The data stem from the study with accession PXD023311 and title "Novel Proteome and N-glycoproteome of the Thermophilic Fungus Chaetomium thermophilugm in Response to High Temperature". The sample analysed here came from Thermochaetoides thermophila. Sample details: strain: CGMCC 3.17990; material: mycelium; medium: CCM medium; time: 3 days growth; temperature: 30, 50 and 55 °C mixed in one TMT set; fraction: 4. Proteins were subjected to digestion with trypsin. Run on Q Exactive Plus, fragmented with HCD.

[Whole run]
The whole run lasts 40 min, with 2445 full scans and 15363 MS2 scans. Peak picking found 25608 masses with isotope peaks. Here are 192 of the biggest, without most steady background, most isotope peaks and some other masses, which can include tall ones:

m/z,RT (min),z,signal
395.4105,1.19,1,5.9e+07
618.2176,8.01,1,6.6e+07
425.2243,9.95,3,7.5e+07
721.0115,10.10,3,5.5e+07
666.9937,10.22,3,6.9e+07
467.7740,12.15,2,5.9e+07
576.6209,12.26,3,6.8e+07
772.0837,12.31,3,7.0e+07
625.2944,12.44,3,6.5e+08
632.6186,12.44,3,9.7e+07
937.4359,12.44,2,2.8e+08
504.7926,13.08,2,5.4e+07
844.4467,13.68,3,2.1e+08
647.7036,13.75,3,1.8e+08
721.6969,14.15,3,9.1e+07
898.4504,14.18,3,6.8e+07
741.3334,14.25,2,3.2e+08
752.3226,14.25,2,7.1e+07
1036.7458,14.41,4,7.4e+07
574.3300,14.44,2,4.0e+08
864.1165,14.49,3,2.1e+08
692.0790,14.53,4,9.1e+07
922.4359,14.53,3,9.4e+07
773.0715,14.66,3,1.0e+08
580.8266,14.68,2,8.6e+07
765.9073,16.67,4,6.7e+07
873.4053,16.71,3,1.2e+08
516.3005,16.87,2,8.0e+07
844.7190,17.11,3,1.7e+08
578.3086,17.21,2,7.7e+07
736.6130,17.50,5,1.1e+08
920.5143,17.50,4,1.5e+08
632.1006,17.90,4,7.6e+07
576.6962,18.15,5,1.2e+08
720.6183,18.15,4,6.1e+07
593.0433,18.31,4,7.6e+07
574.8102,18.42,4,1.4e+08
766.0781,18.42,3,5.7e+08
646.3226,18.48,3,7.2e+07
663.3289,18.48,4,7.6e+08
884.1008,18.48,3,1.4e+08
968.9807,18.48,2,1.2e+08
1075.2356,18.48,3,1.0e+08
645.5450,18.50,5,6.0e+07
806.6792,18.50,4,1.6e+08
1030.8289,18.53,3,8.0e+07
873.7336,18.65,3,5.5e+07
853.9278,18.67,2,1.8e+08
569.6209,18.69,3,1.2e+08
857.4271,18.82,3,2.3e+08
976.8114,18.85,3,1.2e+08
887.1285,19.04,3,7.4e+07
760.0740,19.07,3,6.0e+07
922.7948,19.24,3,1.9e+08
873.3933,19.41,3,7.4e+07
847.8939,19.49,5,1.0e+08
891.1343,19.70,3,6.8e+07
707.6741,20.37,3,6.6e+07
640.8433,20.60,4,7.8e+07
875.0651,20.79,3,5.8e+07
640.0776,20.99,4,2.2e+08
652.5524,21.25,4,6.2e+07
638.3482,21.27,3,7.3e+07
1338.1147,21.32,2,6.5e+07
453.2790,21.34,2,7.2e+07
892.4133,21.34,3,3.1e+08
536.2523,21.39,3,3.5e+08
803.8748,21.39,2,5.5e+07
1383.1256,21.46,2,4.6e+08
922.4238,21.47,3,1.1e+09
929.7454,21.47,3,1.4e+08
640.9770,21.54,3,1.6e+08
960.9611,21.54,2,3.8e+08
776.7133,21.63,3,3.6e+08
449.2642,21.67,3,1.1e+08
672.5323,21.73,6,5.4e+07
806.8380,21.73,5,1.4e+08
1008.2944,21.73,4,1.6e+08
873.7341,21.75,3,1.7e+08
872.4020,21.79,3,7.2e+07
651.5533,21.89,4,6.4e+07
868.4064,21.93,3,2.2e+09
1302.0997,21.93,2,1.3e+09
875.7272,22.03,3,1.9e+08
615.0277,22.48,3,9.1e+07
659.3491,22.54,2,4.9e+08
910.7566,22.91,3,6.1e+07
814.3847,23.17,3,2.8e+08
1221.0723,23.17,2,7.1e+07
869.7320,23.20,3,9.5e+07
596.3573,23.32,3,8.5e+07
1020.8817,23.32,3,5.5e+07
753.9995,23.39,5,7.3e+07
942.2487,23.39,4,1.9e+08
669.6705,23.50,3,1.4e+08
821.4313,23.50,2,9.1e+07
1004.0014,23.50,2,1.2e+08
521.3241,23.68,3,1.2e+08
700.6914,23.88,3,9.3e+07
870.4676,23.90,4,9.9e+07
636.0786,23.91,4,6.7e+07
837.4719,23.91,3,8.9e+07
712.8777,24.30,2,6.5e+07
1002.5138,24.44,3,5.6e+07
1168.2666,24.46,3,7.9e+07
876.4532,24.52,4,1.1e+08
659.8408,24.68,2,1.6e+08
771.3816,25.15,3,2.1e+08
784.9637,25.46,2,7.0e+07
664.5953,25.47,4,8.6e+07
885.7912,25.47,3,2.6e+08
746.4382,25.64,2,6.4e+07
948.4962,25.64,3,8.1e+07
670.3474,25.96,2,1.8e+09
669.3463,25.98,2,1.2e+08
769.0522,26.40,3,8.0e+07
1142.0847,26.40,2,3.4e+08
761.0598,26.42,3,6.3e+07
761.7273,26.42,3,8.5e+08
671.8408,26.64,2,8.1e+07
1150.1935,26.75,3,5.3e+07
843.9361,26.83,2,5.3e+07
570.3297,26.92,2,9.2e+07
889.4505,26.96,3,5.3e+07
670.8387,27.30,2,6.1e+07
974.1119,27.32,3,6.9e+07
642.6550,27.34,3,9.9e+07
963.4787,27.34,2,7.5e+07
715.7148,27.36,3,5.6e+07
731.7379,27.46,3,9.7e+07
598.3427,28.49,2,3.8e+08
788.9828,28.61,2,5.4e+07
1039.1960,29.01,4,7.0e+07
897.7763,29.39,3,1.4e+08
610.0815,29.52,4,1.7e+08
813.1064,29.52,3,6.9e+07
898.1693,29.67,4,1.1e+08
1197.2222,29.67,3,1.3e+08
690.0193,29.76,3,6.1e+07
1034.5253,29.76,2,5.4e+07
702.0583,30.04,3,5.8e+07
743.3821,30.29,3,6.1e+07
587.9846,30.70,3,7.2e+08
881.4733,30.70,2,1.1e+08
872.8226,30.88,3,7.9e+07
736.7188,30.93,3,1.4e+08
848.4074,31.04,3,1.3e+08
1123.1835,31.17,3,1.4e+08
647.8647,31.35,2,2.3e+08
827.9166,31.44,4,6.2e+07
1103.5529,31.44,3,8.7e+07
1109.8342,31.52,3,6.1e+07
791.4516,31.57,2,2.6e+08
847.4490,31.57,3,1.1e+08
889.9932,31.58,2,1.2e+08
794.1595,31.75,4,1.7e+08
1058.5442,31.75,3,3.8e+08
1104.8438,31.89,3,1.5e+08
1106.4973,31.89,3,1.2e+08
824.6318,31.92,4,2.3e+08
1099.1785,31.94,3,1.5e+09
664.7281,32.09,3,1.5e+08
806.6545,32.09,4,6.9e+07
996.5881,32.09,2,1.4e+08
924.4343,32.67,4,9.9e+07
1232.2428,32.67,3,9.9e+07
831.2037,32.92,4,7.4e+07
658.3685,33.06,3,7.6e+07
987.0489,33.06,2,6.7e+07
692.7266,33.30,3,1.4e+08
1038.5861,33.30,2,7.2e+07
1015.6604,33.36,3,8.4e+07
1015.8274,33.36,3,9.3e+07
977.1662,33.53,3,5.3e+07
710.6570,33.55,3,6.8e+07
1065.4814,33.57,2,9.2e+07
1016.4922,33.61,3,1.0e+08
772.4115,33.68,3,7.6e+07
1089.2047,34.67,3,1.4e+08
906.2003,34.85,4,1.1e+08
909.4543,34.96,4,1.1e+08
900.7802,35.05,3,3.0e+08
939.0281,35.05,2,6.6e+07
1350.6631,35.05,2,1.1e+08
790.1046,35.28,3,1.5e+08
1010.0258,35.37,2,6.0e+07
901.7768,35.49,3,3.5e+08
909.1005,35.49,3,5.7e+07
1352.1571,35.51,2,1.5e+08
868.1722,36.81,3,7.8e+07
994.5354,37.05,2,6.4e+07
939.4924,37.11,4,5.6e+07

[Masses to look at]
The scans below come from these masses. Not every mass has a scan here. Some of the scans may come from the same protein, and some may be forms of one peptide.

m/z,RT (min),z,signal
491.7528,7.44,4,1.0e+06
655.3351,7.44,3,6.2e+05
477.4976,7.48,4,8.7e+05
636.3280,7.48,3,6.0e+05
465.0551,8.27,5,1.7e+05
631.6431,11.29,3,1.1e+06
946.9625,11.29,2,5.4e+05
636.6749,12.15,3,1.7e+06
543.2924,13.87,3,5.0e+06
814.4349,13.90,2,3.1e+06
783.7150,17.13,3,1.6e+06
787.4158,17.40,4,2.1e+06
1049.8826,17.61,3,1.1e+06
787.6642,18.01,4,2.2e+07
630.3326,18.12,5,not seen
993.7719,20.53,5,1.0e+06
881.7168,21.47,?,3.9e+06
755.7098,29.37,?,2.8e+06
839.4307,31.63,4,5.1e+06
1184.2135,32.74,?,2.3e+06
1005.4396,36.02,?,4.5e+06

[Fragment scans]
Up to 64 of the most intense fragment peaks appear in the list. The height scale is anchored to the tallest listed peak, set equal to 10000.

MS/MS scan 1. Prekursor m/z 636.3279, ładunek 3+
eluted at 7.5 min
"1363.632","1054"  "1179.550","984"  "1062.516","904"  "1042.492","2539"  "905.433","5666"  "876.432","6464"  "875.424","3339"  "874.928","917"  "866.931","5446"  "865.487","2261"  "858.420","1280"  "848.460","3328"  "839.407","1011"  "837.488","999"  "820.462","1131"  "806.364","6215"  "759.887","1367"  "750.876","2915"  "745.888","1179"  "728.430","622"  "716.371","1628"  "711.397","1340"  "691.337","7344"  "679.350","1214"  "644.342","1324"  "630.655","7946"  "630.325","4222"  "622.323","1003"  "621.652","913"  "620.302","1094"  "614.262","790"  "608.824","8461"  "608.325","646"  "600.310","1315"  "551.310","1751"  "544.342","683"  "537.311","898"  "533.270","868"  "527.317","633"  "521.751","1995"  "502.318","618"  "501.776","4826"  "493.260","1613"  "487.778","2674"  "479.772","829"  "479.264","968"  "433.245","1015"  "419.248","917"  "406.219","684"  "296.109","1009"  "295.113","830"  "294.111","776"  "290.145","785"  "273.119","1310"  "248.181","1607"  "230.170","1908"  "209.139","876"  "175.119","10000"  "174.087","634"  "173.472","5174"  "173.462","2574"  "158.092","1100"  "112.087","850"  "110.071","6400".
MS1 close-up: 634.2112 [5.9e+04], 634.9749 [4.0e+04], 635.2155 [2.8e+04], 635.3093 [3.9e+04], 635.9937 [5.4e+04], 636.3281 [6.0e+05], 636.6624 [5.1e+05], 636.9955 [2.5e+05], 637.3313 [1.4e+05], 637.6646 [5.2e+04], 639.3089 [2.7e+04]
Candidate peptides:
1. [TMT6plex]-GTRPSHHVDASGSVDR: 0.99
What each peak is: 110.071 [immonium H], 112.087 [immonium R-NH3], 158.092 [y1-NH3+], 175.119 [y1+], 230.170 [whole tag], 273.119 [y2-NH3+], 290.145 [y2+], 433.245 [b6++], 493.260 [b7-NH3++], 501.776 [b7++], 521.751 [y10++], 527.317 [b3-NH3+], 533.270 [y5+], 544.342 [b3+], 551.310 [b8++], 600.310 [b9-NH3++], 608.824 [b9++], 620.302 [y6+], 630.325 [precursor-H2O+++], 630.655 [precursor-NH3+++], 644.342 [b10++], 679.350 [b11-NH3++], 691.337 [y7+], 711.397 [b5-NH3+], 716.371 [b12++], 728.430 [b5+], 750.876 [b13-H2O++], 759.887 [b13++], 806.364 [y8+], 837.488 [a6+], 848.460 [b6-NH3+], 858.420 [b15-NH3++], 865.487 [b6+], 866.931 [b15++], 905.433 [y9+], 1042.492 [y10+], 1179.550 [y11+], 1363.632 [y13+]

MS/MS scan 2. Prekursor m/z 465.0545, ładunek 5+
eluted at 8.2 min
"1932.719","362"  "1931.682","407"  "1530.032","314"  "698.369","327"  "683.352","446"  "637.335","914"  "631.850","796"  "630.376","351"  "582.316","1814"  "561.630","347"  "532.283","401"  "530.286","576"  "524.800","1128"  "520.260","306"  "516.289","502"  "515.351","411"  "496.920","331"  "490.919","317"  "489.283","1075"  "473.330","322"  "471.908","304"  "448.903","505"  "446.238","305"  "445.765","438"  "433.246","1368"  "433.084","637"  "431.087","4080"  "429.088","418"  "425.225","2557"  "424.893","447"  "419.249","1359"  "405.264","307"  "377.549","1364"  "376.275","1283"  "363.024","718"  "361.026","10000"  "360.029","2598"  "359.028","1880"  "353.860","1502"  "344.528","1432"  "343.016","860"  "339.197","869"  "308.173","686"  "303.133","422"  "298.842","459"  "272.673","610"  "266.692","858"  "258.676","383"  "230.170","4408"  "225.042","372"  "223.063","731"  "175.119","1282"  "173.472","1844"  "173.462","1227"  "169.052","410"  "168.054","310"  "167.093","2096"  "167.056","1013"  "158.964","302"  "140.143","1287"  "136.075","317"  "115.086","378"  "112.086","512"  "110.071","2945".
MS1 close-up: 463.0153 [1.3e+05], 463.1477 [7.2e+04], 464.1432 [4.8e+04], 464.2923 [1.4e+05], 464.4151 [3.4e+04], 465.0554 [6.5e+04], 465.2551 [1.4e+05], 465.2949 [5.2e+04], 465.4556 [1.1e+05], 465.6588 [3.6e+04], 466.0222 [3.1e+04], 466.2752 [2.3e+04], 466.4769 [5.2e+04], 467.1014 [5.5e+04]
Candidate peptides:
1. [TMT6plex]-GTRPSHH[Carbamidomethyl]VDASGSVDRK[TMT6plex]: 0.70
What each peak is: 110.071 [immonium H], 112.086 [immonium R-NH3], 230.170 [whole tag], 266.692 [y2++], 272.673 [b3++], 353.860 [b7+++], 376.275 [y1+], 425.225 [b9+++], 433.246 [b6++], 445.765 [y6++], 448.903 [b10+++], 489.283 [y7++], 496.920 [b12+++], 515.351 [y2-NH3+], 516.289 [y8-NH3++], 524.800 [y8++], 530.286 [b7++], 582.316 [y9++], 630.376 [y3-NH3+], 631.850 [y10++], 637.335 [b9++]

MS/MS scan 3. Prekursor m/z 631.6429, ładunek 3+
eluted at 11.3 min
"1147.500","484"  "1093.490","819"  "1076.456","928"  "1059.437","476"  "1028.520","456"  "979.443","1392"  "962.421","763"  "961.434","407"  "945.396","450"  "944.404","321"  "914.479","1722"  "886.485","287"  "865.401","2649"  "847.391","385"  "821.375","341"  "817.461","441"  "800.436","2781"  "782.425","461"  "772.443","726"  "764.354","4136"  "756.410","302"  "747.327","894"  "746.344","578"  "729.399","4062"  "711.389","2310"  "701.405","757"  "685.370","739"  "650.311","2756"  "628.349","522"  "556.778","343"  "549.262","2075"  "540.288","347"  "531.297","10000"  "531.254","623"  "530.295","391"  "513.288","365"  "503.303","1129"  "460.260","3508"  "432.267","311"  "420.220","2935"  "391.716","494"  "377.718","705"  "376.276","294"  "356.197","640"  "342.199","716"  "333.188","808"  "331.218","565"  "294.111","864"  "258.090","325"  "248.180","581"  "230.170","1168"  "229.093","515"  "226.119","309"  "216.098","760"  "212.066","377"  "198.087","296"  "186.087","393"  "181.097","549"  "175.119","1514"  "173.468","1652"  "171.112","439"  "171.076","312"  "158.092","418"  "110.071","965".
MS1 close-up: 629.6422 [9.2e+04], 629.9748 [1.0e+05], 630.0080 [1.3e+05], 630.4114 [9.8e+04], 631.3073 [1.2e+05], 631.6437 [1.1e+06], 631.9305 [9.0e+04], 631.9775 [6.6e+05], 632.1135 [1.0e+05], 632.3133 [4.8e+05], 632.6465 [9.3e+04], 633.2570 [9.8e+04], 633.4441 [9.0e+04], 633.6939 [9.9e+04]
Candidate peptides:
1. [TMT6plex]-TEAPTANNTNTESSAR: 0.99
What each peak is: 158.092 [y1-NH3+], 175.119 [y1+], 186.087 [int. AN], 198.087 [int. NT-H2O], 216.098 [int. NT], 229.093 [int. NN], 230.170 [whole tag], 331.218 [b1+], 333.188 [y3+], 420.220 [y4+], 432.267 [a2+], 460.260 [b2+], 503.303 [a3+], 513.288 [b3-H2O+], 531.254 [y5-H2O+], 531.297 [b3+], 549.262 [y5+], 628.349 [b4+], 650.311 [y6+], 701.405 [a5+], 711.389 [b5-H2O+], 729.399 [b5+], 746.344 [y7-H2O+], 747.327 [y7-NH3+], 764.354 [y7+], 772.443 [a6+], 782.425 [b6-H2O+], 800.436 [b6+], 847.391 [y8-H2O+], 865.401 [y8+], 886.485 [a7+], 914.479 [b7+], 961.434 [y9-H2O+], 962.421 [y9-NH3+], 979.443 [y9+], 1028.520 [b8+], 1076.456 [y10-NH3+], 1093.490 [y10+], 1147.500 [y11-NH3+]

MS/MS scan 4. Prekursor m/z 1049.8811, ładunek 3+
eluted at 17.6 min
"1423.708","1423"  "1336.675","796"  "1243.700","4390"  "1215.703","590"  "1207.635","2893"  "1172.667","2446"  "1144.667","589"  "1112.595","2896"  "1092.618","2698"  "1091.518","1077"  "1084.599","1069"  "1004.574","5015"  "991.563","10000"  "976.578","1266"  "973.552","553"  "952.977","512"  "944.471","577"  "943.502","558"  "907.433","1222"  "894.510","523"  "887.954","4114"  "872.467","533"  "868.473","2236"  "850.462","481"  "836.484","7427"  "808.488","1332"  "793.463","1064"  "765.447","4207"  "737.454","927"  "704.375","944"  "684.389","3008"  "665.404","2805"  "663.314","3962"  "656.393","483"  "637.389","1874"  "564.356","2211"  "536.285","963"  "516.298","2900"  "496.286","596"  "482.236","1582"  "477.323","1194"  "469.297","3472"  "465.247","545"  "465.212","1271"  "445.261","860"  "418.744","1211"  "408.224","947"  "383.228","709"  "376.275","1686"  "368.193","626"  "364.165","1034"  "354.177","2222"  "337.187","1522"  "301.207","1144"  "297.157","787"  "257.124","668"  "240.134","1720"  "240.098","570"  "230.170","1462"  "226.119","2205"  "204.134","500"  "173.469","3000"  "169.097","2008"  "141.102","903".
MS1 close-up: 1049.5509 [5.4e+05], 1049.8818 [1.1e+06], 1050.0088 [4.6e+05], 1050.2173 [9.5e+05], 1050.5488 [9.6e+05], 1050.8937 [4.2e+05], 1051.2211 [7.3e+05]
Candidate peptides:
1. [TMT6plex]-APAPAQAPAPAAPQQQSEN[Deamidated]TPTQTSTK[TMT6plex]: 0.99
What each peak is: 141.102 [int. PA-CO], 169.097 [int. PA], 226.119 [int. PQ], 230.170 [whole tag], 240.134 [int. APA], 257.124 [int. QQ], 297.157 [int. PAQ], 301.207 [b1+], 337.187 [int. PAPA], 354.177 [int. PQQ], 368.193 [int. APAQ], 376.275 [y1+], 408.224 [int. PAPAA], 465.247 [int. PAPAQ], 469.297 [b3+], 477.323 [y2+], 482.236 [int. PQQQ], 496.286 [y7++], 536.285 [int. PAPAQA], 564.356 [y3+], 637.389 [b5+], 665.404 [y4+], 737.454 [a6+], 765.447 [b6+], 793.463 [y5+], 808.488 [a7+], 836.484 [b7+], 894.510 [y6+], 952.977 [y15++], 973.552 [y7-H2O+], 976.578 [a9+], 991.563 [y7+], 1004.574 [b9+], 1084.599 [b10-NH3+], 1092.618 [y8+], 1144.667 [a11+], 1172.667 [b11+], 1207.635 [y9+], 1215.703 [a12+], 1243.700 [b12+], 1336.675 [y10+], 1423.708 [y11+]

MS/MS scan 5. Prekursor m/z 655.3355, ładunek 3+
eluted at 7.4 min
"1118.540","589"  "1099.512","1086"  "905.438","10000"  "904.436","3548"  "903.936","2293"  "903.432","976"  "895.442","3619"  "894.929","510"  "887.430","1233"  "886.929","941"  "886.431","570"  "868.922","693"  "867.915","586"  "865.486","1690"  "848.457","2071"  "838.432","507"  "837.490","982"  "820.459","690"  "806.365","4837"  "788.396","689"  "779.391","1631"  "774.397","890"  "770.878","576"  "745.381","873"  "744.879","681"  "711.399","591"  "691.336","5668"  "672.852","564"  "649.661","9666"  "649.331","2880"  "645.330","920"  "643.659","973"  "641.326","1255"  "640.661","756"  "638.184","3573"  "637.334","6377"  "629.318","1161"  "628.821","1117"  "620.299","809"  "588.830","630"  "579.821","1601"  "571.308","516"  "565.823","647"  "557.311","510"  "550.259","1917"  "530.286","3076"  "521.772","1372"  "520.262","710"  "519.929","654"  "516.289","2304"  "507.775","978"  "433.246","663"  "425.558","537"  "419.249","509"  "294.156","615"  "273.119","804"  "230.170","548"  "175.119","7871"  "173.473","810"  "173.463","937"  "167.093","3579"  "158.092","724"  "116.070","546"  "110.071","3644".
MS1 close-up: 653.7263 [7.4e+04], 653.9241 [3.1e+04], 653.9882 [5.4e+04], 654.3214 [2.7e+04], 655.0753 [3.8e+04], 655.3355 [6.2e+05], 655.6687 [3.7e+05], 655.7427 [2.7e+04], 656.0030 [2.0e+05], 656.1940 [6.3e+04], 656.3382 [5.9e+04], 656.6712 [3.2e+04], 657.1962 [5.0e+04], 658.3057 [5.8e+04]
Compared with scan 1, this peptide measures about 57.02 Da heavier. Shared peaks include scan 1's b6+, b6++, y1+, y6+, y7+, y8+ and y9+. Moved by the same mass, divided by the ion's charge: that scan's b7++ to 530.286, b8++ to 579.821, b9++ to 637.334, b10++ to 672.852, b12++ to 744.879.
Candidate peptides:
1. [TMT6plex]-GTRPSHH[Carbamidomethyl]VDASGSVDR: 0.90
What each peak is: 110.071 [immonium H], 158.092 [y1-NH3+], 175.119 [y1+], 230.170 [whole tag], 273.119 [y2-NH3+], 294.156 [int. H[Carbamidomethyl]V], 433.246 [b6++], 521.772 [b7-NH3++], 530.286 [b7++], 550.259 [y10++], 571.308 [b8-NH3++], 579.821 [b8++], 620.299 [y6+], 628.821 [b9-NH3++], 629.318 [b9-NH3++ isotope], 637.334 [b9++], 649.331 [precursor-H2O+++], 649.661 [precursor-NH3+++], 672.852 [b10++], 691.336 [y7+], 711.399 [b5-NH3+], 744.879 [b12++], 745.381 [b12++ isotope], 779.391 [b13-H2O++], 788.396 [b13++], 806.365 [y8+], 837.490 [a6+], 848.457 [b6-NH3+], 865.486 [b6+], 886.431 [b15-H2O++], 886.929 [b15-NH3++], 887.430 [b15-NH3++ isotope], 895.442 [b15++], 905.438 [y9+], 1099.512 [y10+]

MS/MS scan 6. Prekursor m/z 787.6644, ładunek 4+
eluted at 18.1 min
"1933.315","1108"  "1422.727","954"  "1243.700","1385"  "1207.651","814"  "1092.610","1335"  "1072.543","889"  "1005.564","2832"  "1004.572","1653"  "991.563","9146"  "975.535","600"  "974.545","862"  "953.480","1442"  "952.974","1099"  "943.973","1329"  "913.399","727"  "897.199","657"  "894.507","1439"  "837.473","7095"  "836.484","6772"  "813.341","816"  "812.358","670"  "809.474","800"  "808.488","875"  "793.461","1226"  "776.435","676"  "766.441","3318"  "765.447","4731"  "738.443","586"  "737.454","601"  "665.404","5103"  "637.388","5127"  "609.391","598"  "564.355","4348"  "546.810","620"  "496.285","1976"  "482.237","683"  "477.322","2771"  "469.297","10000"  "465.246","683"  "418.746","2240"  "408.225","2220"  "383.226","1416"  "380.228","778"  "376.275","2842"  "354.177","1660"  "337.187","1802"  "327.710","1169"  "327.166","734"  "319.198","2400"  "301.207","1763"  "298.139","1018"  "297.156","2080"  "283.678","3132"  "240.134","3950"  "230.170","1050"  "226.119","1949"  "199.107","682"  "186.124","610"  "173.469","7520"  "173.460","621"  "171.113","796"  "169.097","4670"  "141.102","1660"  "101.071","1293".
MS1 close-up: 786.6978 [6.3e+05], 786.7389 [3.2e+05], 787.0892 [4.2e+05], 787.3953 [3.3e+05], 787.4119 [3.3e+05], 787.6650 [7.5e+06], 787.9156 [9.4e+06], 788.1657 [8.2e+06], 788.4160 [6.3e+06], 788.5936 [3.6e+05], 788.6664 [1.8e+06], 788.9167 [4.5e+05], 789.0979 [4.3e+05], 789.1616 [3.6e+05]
Candidate peptides:
1. [TMT6plex]-APAPAQAPAPAAPQQQSEN[Deamidated]TPTQTSTK[TMT6plex]: 0.35
2. [TMT6plex]-APAPAQAPAPAAPQ[Deamidated]QQSENTPTQTSTK[TMT6plex]: 0.20
3. [TMT6plex]-APAPAQAPAPAAPQQ[Deamidated]QSENTPTQTSTK[TMT6plex]: 0.20
4. [TMT6plex]-APAPAQAPAPAAPQQQ[Deamidated]SENTPTQTSTK[TMT6plex]: 0.15
What each peak is, taking the likeliest candidate: 101.071 [immonium Q], 141.102 [int. PA-CO], 169.097 [int. PA], 171.113 [int. TP-CO], 199.107 [int. TP], 226.119 [int. PQ], 230.170 [whole tag], 240.134 [int. APA], 297.156 [int. PAQ], 301.207 [b1+], 327.166 [int. PTQ], 337.187 [int. PAPA], 354.177 [int. PQQ], 376.275 [y1+], 408.225 [int. PAPAA], 465.246 [int. PAPAQ], 469.297 [b3+], 477.322 [y2+], 482.237 [int. PQQQ], 496.285 [y7++], 546.810 [y8++], 564.355 [y3+], 609.391 [a5+], 637.388 [b5+], 665.404 [y4+], 737.454 [a6+], 765.447 [b6+], 776.435 [y5-NH3+], 793.461 [y5+], 808.488 [a7+], 836.484 [b7+], 894.507 [y6+], 943.973 [y15-H2O++], 952.974 [y15++], 953.480 [y15++ isotope], 974.545 [y7-NH3+], 991.563 [y7+], 1004.572 [b9+], 1072.543 [y18++], 1092.610 [y8+], 1243.700 [b12+]

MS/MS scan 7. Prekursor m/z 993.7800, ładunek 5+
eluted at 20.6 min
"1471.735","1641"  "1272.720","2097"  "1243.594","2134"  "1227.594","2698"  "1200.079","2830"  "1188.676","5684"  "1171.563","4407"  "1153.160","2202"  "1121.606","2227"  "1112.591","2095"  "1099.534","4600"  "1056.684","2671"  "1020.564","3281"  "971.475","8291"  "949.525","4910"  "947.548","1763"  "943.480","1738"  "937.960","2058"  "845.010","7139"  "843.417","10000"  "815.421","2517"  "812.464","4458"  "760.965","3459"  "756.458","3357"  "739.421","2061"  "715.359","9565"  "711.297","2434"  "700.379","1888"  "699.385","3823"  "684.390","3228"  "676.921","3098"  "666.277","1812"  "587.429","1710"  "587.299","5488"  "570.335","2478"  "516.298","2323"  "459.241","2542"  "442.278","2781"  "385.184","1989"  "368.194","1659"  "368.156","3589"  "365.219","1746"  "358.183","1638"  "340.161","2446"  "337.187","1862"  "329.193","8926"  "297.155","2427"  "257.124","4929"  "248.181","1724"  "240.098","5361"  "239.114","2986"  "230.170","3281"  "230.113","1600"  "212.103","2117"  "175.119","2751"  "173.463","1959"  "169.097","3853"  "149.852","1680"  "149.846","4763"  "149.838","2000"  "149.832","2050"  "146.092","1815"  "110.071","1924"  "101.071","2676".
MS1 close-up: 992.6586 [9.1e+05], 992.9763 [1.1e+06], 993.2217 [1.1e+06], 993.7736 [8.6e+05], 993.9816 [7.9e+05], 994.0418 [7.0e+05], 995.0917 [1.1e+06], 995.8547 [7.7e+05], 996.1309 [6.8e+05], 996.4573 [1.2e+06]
Candidate peptides:
1. [TMT6plex]-K[TMT6plex]PEEPK[TMT6plex]DPSPTPAATAAPAPAQAPAPVPAPAPAQPEK[TMT6plex]PK[TMT6plex] via the M+1 peak: 0.85
What each peak is: 101.071 [immonium Q], 230.170 [whole tag], 587.429 [b1+], 676.921 [y8++], 756.458 [b7++], 760.965 [y10++], 845.010 [y12++], 947.548 [b11++], 1056.684 [y5+], 1153.160 [b16++], 1188.676 [b17++], 1272.720 [b19++]

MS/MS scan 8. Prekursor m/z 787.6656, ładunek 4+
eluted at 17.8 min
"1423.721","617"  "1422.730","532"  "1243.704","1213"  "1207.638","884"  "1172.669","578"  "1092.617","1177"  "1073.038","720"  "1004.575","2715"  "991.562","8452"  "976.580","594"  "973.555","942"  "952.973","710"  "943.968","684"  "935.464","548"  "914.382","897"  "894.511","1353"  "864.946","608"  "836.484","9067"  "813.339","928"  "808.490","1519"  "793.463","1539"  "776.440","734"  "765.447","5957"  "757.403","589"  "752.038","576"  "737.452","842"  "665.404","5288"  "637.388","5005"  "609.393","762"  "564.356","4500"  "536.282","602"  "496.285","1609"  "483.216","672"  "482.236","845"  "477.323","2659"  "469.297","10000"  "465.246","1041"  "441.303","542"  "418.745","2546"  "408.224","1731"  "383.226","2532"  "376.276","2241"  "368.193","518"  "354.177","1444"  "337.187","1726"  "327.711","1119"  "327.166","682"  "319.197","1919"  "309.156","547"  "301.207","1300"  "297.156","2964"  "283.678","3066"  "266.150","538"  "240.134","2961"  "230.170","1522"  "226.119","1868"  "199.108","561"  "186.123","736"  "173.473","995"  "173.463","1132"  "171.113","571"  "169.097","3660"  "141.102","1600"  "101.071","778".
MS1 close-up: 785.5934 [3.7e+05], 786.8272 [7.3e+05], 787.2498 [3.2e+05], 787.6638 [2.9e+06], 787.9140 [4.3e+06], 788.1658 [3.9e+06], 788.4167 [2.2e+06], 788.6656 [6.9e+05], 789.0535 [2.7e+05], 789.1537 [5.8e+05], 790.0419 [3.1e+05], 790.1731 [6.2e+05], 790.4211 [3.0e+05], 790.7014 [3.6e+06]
The same neutral mass as scan 4, in a different charge state and at about the same time. Recurring here: that scan's y5+, y6+, y7+, y7++, y8+, y9+, y11+ and y15++.
Candidate peptides:
1. [TMT6plex]-APAPAQAPAPAAPQQQSEN[Deamidated]TPTQTSTK[TMT6plex]: 0.70
2. [TMT6plex]-APAPAQAPAPAAPQQQSENTPTQTSTK[TMT6plex] via the M+1 peak: 0.10
3. [TMT6plex]-APAPAQAPAPAAPQ[Deamidated]QQSENTPTQTSTK[TMT6plex]: 0.05
4. [TMT6plex]-APAPAQAPAPAAPQQ[Deamidated]QSENTPTQTSTK[TMT6plex]: 0.05
What each peak is, taking the likeliest candidate: 101.071 [immonium Q], 141.102 [int. PA-CO], 169.097 [int. PA], 171.113 [int. TP-CO], 199.108 [int. TP], 226.119 [int. PQ], 230.170 [whole tag], 240.134 [int. APA], 266.150 [int. PAP], 297.156 [int. PAQ], 301.207 [b1+], 309.156 [int. PTQ-H2O], 327.166 [int. PTQ], 337.187 [int. PAPA], 354.177 [int. PQQ], 368.193 [int. APAQ], 376.276 [y1+], 408.224 [int. PAPAA], 441.303 [a3+], 465.246 [int. PAPAQ], 469.297 [b3+], 477.323 [y2+], 482.236 [int. PQQQ], 496.285 [y7++], 536.282 [int. PAPAQA], 564.356 [y3+], 609.393 [a5+], 637.388 [b5+], 665.404 [y4+], 737.452 [a6+], 765.447 [b6+], 776.440 [y5-NH3+], 793.463 [y5+], 808.490 [a7+], 836.484 [b7+], 894.511 [y6+], 943.968 [y15-H2O++], 952.973 [y15++], 973.555 [y7-H2O+], 976.580 [a9+], 991.562 [y7+], 1004.575 [b9+], 1092.617 [y8+], 1172.669 [b11+], 1207.638 [y9+], 1243.704 [b12+], 1423.721 [y11+]

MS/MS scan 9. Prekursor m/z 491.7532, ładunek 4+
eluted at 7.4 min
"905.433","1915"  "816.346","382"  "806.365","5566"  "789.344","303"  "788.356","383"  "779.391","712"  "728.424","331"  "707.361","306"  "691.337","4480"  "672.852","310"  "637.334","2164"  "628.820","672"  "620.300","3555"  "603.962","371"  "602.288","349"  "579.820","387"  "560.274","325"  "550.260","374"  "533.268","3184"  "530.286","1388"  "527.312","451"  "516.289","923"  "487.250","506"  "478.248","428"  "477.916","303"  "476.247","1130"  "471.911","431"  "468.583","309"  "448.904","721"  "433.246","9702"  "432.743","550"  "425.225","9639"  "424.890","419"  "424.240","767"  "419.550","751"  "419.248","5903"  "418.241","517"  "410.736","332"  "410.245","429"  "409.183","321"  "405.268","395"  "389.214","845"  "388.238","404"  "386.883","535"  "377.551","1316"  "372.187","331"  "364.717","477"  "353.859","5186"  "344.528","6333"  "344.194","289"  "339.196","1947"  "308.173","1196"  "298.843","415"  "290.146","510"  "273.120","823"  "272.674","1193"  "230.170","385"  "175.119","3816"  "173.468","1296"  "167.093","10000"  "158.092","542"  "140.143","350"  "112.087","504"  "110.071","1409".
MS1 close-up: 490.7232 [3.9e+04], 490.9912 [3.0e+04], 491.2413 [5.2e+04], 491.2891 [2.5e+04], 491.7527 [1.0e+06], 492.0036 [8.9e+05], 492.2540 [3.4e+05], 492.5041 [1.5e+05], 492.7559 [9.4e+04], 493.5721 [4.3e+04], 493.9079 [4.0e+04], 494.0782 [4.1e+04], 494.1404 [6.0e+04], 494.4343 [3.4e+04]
Same neutral mass as scan 5, in a different charge state and at about the same time. Recurring here: scan 5's b9++, b10++, y1+, y6+, y7+, y8+, y9+ and y10++.
Candidate peptides:
1. [TMT6plex]-GTRPSHH[Carbamidomethyl]VDASGSVDR: 0.90
What each peak is: 110.071 [immonium H], 112.087 [immonium R-NH3], 158.092 [y1-NH3+], 175.119 [y1+], 230.170 [whole tag], 272.674 [b3++], 273.120 [y2-NH3+], 290.146 [y2+], 353.859 [b7+++], 364.717 [b5++], 372.187 [y3-NH3+], 386.883 [b8+++], 388.238 [b2+], 389.214 [y3+], 409.183 [int. H[Carbamidomethyl]VD], 424.240 [b6-H2O++], 425.225 [b9+++], 433.246 [b6++], 448.904 [b10+++], 476.247 [y4+], 477.916 [b11+++], 478.248 [b11+++ isotope], 487.250 [precursor-H2O++++], 527.312 [b3-NH3+], 530.286 [b7++], 533.268 [y5+], 550.260 [y10++], 579.820 [b8++], 602.288 [y6-H2O+], 620.300 [y6+], 628.820 [b9-NH3++], 637.334 [b9++], 672.852 [b10++], 691.337 [y7+], 707.361 [b11-H2O++], 728.424 [b5+], 779.391 [b13-H2O++], 788.356 [y8-H2O+], 789.344 [y8-NH3+], 806.365 [y8+], 905.433 [y9+]

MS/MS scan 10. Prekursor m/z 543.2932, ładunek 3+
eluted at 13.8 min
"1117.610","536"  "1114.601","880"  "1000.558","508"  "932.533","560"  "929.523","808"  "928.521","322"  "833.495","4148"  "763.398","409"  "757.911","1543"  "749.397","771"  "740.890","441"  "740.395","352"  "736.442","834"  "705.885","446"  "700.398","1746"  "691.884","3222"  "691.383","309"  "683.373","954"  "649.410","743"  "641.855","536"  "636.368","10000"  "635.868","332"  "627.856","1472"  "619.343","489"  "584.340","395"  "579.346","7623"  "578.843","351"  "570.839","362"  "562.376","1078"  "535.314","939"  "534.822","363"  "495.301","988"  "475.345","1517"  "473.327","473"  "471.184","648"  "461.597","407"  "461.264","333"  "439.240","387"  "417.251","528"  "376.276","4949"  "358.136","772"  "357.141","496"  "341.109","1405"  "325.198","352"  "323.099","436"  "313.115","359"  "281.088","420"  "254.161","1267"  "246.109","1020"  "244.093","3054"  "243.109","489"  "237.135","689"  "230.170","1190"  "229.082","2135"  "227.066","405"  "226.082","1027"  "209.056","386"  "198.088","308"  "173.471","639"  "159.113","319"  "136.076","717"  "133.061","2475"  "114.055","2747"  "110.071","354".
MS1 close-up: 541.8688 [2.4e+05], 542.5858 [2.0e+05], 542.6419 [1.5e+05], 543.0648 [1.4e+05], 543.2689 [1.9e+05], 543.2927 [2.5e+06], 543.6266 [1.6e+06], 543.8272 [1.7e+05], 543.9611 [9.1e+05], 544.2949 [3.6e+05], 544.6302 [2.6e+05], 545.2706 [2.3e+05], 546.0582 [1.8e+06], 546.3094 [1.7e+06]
Candidate peptides:
1. [Acetyl]-ADQNAPRPSSSVK[TMT6plex]: 0.99
What each peak is: 114.055 [b1+], 229.082 [b2+], 230.170 [whole tag], 243.109 [int. QN], 244.093 [int. DQ], 254.161 [int. PR], 325.198 [int. APR], 357.141 [b3+], 358.136 [int. DQN], 376.276 [y1+], 417.251 [y6++], 439.240 [int. NAPR], 471.184 [b4+], 475.345 [y2+], 495.301 [y7++], 534.822 [y8-H2O++], 535.314 [y8-NH3++], 562.376 [y3+], 570.839 [y9-NH3++], 579.346 [y9++], 627.856 [y10-NH3++], 636.368 [y10++], 649.410 [y4+], 691.884 [y11-NH3++], 700.398 [y11++], 736.442 [y5+], 749.397 [y12-NH3++], 757.911 [y12++], 833.495 [y6+]

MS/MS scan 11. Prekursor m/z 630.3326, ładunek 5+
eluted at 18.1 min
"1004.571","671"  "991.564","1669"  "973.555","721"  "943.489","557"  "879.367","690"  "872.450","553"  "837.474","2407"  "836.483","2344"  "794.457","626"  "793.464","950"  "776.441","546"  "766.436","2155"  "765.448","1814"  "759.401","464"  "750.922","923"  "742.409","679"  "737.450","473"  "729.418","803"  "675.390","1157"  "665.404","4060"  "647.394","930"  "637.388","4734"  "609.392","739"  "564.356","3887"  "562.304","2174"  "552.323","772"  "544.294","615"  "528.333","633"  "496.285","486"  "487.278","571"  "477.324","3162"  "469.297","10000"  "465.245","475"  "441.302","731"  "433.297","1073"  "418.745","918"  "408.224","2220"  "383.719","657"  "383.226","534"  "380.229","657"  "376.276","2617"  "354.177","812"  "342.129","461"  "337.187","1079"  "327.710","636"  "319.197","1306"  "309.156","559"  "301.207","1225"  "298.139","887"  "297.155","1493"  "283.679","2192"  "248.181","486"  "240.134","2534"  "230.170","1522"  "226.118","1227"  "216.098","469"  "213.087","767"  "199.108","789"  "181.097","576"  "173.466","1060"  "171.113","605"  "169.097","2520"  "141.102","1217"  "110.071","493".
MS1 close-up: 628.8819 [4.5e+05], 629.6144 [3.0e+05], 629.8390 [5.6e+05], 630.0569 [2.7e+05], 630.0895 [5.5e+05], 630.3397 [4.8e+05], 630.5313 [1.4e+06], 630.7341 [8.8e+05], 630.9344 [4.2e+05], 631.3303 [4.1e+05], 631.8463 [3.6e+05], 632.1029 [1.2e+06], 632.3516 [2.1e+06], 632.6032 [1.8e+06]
Candidate peptides:
1. [TMT6plex]-APAPAQAPAPAAPQQQSEN[Deamidated]TPTQTSTK[TMT6plex]: 0.35
2. [TMT6plex]-APAPAQAPAPAAPQQQSENTPTQTSTK[TMT6plex] via the M+1 peak: 0.20
3. [TMT6plex]-APAPAQAPAPAAPQ[Deamidated]QQSENTPTQTSTK[TMT6plex]: 0.10
4. [TMT6plex]-APAPAQAPAPAAPQQQ[Deamidated]SENTPTQTSTK[TMT6plex]: 0.10
What each peak is, taking the likeliest candidate: 141.102 [int. PA-CO], 169.097 [int. PA], 171.113 [int. TP-CO], 181.097 [int. TP-H2O], 199.108 [int. TP], 216.098 [int. QS], 226.118 [int. PQ], 230.170 [whole tag], 240.134 [int. APA], 297.155 [int. PAQ], 301.207 [b1+], 337.187 [int. PAPA], 354.177 [int. PQQ], 376.276 [y1+], 408.224 [int. PAPAA], 441.302 [a3+], 465.245 [int. PAPAQ], 469.297 [b3+], 477.324 [y2+], 487.278 [y7-H2O++], 496.285 [y7++], 564.356 [y3+], 609.392 [a5+], 637.388 [b5+], 647.394 [y4-H2O+], 665.404 [y4+], 737.450 [a6+], 765.448 [b6+], 776.441 [y5-NH3+], 793.464 [y5+], 836.483 [b7+], 973.555 [y7-H2O+], 991.564 [y7+], 1004.571 [b9+]

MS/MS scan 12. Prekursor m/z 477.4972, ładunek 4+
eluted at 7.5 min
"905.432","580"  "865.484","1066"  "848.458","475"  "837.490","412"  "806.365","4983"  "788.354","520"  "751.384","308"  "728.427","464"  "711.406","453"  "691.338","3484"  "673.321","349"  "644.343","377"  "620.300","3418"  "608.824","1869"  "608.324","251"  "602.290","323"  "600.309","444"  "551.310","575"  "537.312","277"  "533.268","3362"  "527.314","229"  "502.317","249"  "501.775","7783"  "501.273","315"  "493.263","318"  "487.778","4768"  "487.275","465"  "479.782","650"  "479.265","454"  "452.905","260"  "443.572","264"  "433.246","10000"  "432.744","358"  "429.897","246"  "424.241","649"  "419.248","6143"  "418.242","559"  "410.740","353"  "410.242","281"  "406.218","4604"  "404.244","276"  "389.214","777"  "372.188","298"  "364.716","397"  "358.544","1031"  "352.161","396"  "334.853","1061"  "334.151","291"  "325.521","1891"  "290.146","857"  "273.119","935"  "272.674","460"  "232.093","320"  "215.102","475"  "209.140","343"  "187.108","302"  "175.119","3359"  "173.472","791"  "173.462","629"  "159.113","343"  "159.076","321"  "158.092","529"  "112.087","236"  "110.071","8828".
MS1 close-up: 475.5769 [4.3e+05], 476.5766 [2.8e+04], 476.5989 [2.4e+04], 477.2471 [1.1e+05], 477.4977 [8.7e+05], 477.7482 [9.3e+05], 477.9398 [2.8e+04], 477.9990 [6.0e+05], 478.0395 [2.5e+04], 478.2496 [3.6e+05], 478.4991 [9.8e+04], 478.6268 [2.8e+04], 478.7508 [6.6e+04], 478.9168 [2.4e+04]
Same neutral mass as scan 1, in a different charge state and at about the same time. Shared peaks include scan 1's b10++, y1+, y2+, y5+, y6+, y7+, y8+ and y9+.
Candidate peptides:
1. [TMT6plex]-GTRPSHHVDASGSVDR: 0.99
What each peak is: 110.071 [immonium H], 112.087 [immonium R-NH3], 158.092 [y1-NH3+], 159.076 [int. AS], 159.113 [int. SV-CO], 175.119 [y1+], 187.108 [int. SV], 215.102 [int. VD], 232.093 [int. SGS], 272.674 [b3++], 273.119 [y2-NH3+], 290.146 [y2+], 334.853 [b7+++], 352.161 [int. HVD], 364.716 [b5++], 372.188 [y3-NH3+], 389.214 [y3+], 406.218 [b9+++], 424.241 [b6-H2O++], 429.897 [b10+++], 433.246 [b6++], 493.263 [b7-NH3++], 501.775 [b7++], 527.314 [b3-NH3+], 533.268 [y5+], 551.310 [b8++], 600.309 [b9-NH3++], 602.290 [y6-H2O+], 608.824 [b9++], 620.300 [y6+], 644.343 [b10++], 673.321 [y7-H2O+], 691.338 [y7+], 728.427 [b5+], 788.354 [y8-H2O+], 806.365 [y8+], 837.490 [a6+], 848.458 [b6-NH3+], 865.484 [b6+], 905.432 [y9+]

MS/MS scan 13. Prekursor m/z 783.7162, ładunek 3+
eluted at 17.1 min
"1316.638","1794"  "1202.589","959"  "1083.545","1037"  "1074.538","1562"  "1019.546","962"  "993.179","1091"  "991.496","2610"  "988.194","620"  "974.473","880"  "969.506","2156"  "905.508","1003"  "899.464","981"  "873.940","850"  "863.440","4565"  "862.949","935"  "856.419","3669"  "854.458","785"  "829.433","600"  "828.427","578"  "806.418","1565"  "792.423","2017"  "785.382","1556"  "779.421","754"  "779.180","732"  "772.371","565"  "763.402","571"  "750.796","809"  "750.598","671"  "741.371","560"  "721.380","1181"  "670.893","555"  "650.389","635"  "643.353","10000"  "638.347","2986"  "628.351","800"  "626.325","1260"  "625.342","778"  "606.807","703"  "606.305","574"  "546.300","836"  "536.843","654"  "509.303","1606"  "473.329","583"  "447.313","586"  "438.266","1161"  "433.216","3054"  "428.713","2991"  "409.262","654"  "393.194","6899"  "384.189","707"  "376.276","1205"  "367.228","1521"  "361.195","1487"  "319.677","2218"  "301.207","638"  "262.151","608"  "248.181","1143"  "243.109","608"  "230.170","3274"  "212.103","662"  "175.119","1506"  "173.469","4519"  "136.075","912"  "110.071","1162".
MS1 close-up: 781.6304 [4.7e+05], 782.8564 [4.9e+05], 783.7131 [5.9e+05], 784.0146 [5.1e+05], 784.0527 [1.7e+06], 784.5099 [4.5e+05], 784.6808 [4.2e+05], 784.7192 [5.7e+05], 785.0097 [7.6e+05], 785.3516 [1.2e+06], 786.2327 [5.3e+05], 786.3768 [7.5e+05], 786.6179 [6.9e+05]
Candidate peptides:
1. [TMT6plex]-HAAEM[Oxidation]AINQM[Oxidation]QGYPIGNSR: 0.99
What each peak is: 110.071 [immonium H], 136.075 [immonium Y], 175.119 [y1+], 230.170 [whole tag], 243.109 [int. NQ], 262.151 [y2+], 319.677 [b4++], 367.228 [b1+], 384.189 [b5-H2O++], 393.194 [b5++], 428.713 [b6++], 433.216 [y4+], 438.266 [b2+], 509.303 [b3+], 546.300 [y5+], 606.305 [b9++], 606.807 [b9++ isotope], 625.342 [y6-H2O+], 626.325 [y6-NH3+], 638.347 [b4+], 643.353 [y6+], 721.380 [b5-CH4SO+], 772.371 [b12++], 785.382 [b5+], 792.423 [b6-CH4SO+], 806.418 [y7+], 828.427 [a6+], 829.433 [a6+ isotope], 856.419 [b6+], 863.440 [y8+], 905.508 [b7-CH4SO+], 969.506 [b7+], 974.473 [y9-NH3+], 991.496 [y9+], 1019.546 [b8-CH4SO+], 1074.538 [y10-CH4SO+], 1083.545 [b8+], 1202.589 [y11-CH4SO+], 1316.638 [y12-CH4SO+]

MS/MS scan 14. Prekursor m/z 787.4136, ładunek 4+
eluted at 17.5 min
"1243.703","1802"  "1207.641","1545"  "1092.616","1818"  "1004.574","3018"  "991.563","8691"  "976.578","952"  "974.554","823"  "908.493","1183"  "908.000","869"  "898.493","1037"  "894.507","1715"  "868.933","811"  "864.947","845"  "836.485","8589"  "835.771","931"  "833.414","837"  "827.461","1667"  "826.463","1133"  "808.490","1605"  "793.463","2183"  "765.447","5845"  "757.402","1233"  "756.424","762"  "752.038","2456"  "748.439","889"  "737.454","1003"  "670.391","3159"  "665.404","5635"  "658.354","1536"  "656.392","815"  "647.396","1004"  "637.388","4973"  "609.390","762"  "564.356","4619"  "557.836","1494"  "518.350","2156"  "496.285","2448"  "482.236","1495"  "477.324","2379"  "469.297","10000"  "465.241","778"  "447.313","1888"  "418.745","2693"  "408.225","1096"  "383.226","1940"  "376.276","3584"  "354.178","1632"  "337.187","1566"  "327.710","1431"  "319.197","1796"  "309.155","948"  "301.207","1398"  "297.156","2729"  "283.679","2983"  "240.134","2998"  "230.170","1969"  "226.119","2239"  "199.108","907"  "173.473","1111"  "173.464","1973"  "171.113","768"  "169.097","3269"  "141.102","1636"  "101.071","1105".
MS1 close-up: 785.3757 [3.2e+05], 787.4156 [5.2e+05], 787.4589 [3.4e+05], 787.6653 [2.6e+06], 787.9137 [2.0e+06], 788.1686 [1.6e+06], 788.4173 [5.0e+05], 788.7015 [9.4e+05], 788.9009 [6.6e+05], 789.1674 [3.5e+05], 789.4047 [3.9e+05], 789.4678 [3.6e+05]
Compared with scan 4, the neutral mass is about 1.00 Da lighter. The peaks in common include that scan's y2+, y3+, y4+, y5+, y6+, y7+, y7++ and y8+.
Candidate peptides:
1. [TMT6plex]-APAPAQAPAPAAPQQQSENTPTQTSTK[TMT6plex]: 0.90
What each peak is: 101.071 [immonium Q], 141.102 [int. PA-CO], 169.097 [int. PA], 171.113 [int. TP-CO], 199.108 [int. TP], 226.119 [int. PQ], 230.170 [whole tag], 240.134 [int. APA], 297.156 [int. PAQ], 301.207 [b1+], 337.187 [int. PAPA], 354.178 [int. PQQ], 376.276 [y1+], 408.225 [int. PAPAA], 469.297 [b3+], 477.324 [y2+], 482.236 [int. PQQQ], 496.285 [y7++], 564.356 [y3+], 609.390 [a5+], 637.388 [b5+], 647.396 [y4-H2O+], 665.404 [y4+], 737.454 [a6+], 765.447 [b6+], 793.463 [y5+], 808.490 [a7+], 836.485 [b7+], 894.507 [y6+], 976.578 [a9+], 991.563 [y7+], 1004.574 [b9+], 1092.616 [y8+], 1243.703 [b12+]

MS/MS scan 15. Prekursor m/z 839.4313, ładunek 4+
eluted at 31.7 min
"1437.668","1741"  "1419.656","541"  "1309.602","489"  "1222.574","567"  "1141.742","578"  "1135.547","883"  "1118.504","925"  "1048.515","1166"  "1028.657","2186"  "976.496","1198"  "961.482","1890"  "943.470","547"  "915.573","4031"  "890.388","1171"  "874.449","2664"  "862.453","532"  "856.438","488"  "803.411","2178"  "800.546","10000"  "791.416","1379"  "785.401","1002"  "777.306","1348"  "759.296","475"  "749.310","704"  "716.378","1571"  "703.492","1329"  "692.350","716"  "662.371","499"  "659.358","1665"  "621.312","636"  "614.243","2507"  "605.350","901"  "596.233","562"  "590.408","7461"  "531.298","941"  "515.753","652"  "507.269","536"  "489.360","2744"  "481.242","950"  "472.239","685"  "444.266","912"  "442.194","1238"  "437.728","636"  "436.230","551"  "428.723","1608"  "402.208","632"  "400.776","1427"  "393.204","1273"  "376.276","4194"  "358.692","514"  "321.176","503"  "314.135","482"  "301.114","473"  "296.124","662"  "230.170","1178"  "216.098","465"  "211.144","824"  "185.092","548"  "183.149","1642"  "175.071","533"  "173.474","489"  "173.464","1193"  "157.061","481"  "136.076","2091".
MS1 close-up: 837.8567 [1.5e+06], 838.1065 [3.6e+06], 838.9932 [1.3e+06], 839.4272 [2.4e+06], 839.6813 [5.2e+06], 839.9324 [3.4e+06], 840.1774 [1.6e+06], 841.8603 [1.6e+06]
Candidate peptides:
1. [TMT6plex]-DVSQGSASSSSSQPSEQGDYIIDPITLK[TMT6plex]: 0.99
What each peak is: 136.076 [immonium Y], 157.061 [int. SS-H2O], 175.071 [int. SS], 183.149 [int. PI-CO], 185.092 [int. PS], 211.144 [int. PI], 216.098 [int. SQ], 230.170 [whole tag], 296.124 [int. PSE-H2O], 301.114 [int. QGD], 314.135 [int. PSE], 376.276 [y1+], 400.776 [y5++], 442.194 [int. QPSE], 444.266 [b2+], 489.360 [y2+], 531.298 [b3+], 590.408 [y3+], 614.243 [int. PSEQGD], 659.358 [b4+], 703.492 [y4+], 716.378 [b5+], 785.401 [b6-H2O+], 800.546 [y5+], 803.411 [b6+], 856.438 [b7-H2O+], 874.449 [b7+], 915.573 [y6+], 943.470 [b8-H2O+], 961.482 [b8+], 1028.657 [y7+], 1048.515 [b9+], 1135.547 [b10+], 1141.742 [y8+], 1222.574 [b11+], 1309.602 [b12+], 1419.656 [b13-H2O+], 1437.668 [b13+]

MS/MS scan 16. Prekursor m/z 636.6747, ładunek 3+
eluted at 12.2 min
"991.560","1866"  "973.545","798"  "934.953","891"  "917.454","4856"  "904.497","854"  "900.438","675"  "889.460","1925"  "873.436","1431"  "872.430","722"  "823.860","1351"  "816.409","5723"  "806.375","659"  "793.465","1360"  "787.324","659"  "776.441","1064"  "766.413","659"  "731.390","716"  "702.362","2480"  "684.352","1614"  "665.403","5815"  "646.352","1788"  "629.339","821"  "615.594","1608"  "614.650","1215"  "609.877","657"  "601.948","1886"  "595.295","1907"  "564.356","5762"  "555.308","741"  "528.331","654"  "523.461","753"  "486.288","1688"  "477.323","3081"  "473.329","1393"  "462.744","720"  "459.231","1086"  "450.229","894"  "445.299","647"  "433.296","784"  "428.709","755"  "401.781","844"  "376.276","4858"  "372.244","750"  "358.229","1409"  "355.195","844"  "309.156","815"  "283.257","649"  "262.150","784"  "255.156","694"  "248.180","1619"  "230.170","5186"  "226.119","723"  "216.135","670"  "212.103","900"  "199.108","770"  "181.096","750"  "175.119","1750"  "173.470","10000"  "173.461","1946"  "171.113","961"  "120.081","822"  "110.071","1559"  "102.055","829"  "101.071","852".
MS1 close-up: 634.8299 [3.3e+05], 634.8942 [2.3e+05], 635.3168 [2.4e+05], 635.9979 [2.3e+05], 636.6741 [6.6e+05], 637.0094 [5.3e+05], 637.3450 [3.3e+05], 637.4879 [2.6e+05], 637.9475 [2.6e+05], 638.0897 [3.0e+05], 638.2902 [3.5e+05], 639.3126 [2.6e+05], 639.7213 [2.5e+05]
Against scan 14, the neutral mass is about 1238.62 Da lighter. The peaks in common include scan 14's y1+, y2+, y3+, y4+, y5+ and y7+.
Candidate peptides:
1. [TMT6plex]-QQSENTPTQTSTK[TMT6plex]: 0.99
What each peak is: 101.071 [immonium Q], 102.055 [immonium E], 171.113 [int. TP-CO], 181.096 [int. TP-H2O], 199.108 [int. TP], 230.170 [whole tag], 358.229 [b1+], 376.276 [y1+], 477.323 [y2+], 486.288 [b2+], 555.308 [b3-H2O+], 564.356 [y3+], 665.403 [y4+], 684.352 [b4-H2O+], 702.362 [b4+], 776.441 [y5-NH3+], 793.465 [y5+], 816.409 [b5+], 889.460 [a6+], 917.454 [b6+], 973.545 [y7-H2O+], 991.560 [y7+]

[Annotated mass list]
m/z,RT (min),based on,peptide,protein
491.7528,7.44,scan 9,[TMT6plex]-GTRPSHH[Carbamidomethyl]VDASGSVDR,40S ribosomal protein S19-like protein (G0SFK8)
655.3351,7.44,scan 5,[TMT6plex]-GTRPSHH[Carbamidomethyl]VDASGSVDR,40S ribosomal protein S19-like protein (G0SFK8)
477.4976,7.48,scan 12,[TMT6plex]-GTRPSHHVDASGSVDR,40S ribosomal protein S19-like protein (G0SFK8)
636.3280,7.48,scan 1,[TMT6plex]-GTRPSHHVDASGSVDR,40S ribosomal protein S19-like protein (G0SFK8)
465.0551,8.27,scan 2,[TMT6plex]-GTRPSHH[Carbamidomethyl]VDASGSVDRK[TMT6plex] (uncertain),"40S ribosomal protein S19-like protein (G0SFK8), if the peptide is right"
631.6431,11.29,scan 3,[TMT6plex]-TEAPTANNTNTESSAR,Uncharacterized protein (G0S697)
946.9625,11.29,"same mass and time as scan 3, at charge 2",[TMT6plex]-TEAPTANNTNTESSAR,Uncharacterized protein (G0S697)
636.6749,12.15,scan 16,[TMT6plex]-QQSENTPTQTSTK[TMT6plex],Uncharacterized protein (G0S697)
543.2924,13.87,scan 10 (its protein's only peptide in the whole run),[Acetyl]-ADQNAPRPSSSVK[TMT6plex],Vacuolar protein sorting-associated protein 21-like protein (G0SHN0) (rests on one peptide)
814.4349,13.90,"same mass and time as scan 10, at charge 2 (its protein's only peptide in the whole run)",[Acetyl]-ADQNAPRPSSSVK[TMT6plex],Vacuolar protein sorting-associated protein 21-like protein (G0SHN0) (rests on one peptide)
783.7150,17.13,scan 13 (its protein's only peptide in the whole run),[TMT6plex]-HAAEM[Oxidation]AINQM[Oxidation]QGYPIGNSR,RRM domain-containing protein (G0SC42) (rests on one peptide)
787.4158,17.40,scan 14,[TMT6plex]-APAPAQAPAPAAPQQQSENTPTQTSTK[TMT6plex],Uncharacterized protein (G0S697)
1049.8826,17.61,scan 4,[TMT6plex]-APAPAQAPAPAAPQQQSEN[Deamidated]TPTQTSTK[TMT6plex],Uncharacterized protein (G0S697)
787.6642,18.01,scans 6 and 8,[TMT6plex]-APAPAQAPAPAAPQQQSEN[Deamidated]TPTQTSTK[TMT6plex] (modification uncertain),Uncharacterized protein (G0S697)
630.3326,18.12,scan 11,[TMT6plex]-APAPAQAPAPAAPQQQSEN[Deamidated]TPTQTSTK[TMT6plex] (only a guess),"Uncharacterized protein (G0S697), if the peptide is right"
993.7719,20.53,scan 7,[TMT6plex]-K[TMT6plex]PEEPK[TMT6plex]DPSPTPAATAAPAPAQAPAPVPAPAPAQPEK[TMT6plex]PK[TMT6plex] via the M+1 peak,Uncharacterized protein (G0S697)
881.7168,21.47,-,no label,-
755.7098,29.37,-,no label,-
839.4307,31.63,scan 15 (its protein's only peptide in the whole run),[TMT6plex]-DVSQGSASSSSSQPSEQGDYIIDPITLK[TMT6plex],Serine-threonine rich protein (G0S7W5) (rests on one peptide)
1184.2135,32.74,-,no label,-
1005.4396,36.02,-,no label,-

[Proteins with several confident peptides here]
- Scans 3, 4, 6, 7, 8, 14 and 16: 4 peptides of Uncharacterized protein (CTHT_0025970, G0S697, Chaetomium thermophilum). These scans cover residues 20-35, 268-306 and 344-370 of its 530 residues. Scan 11 may belong here too.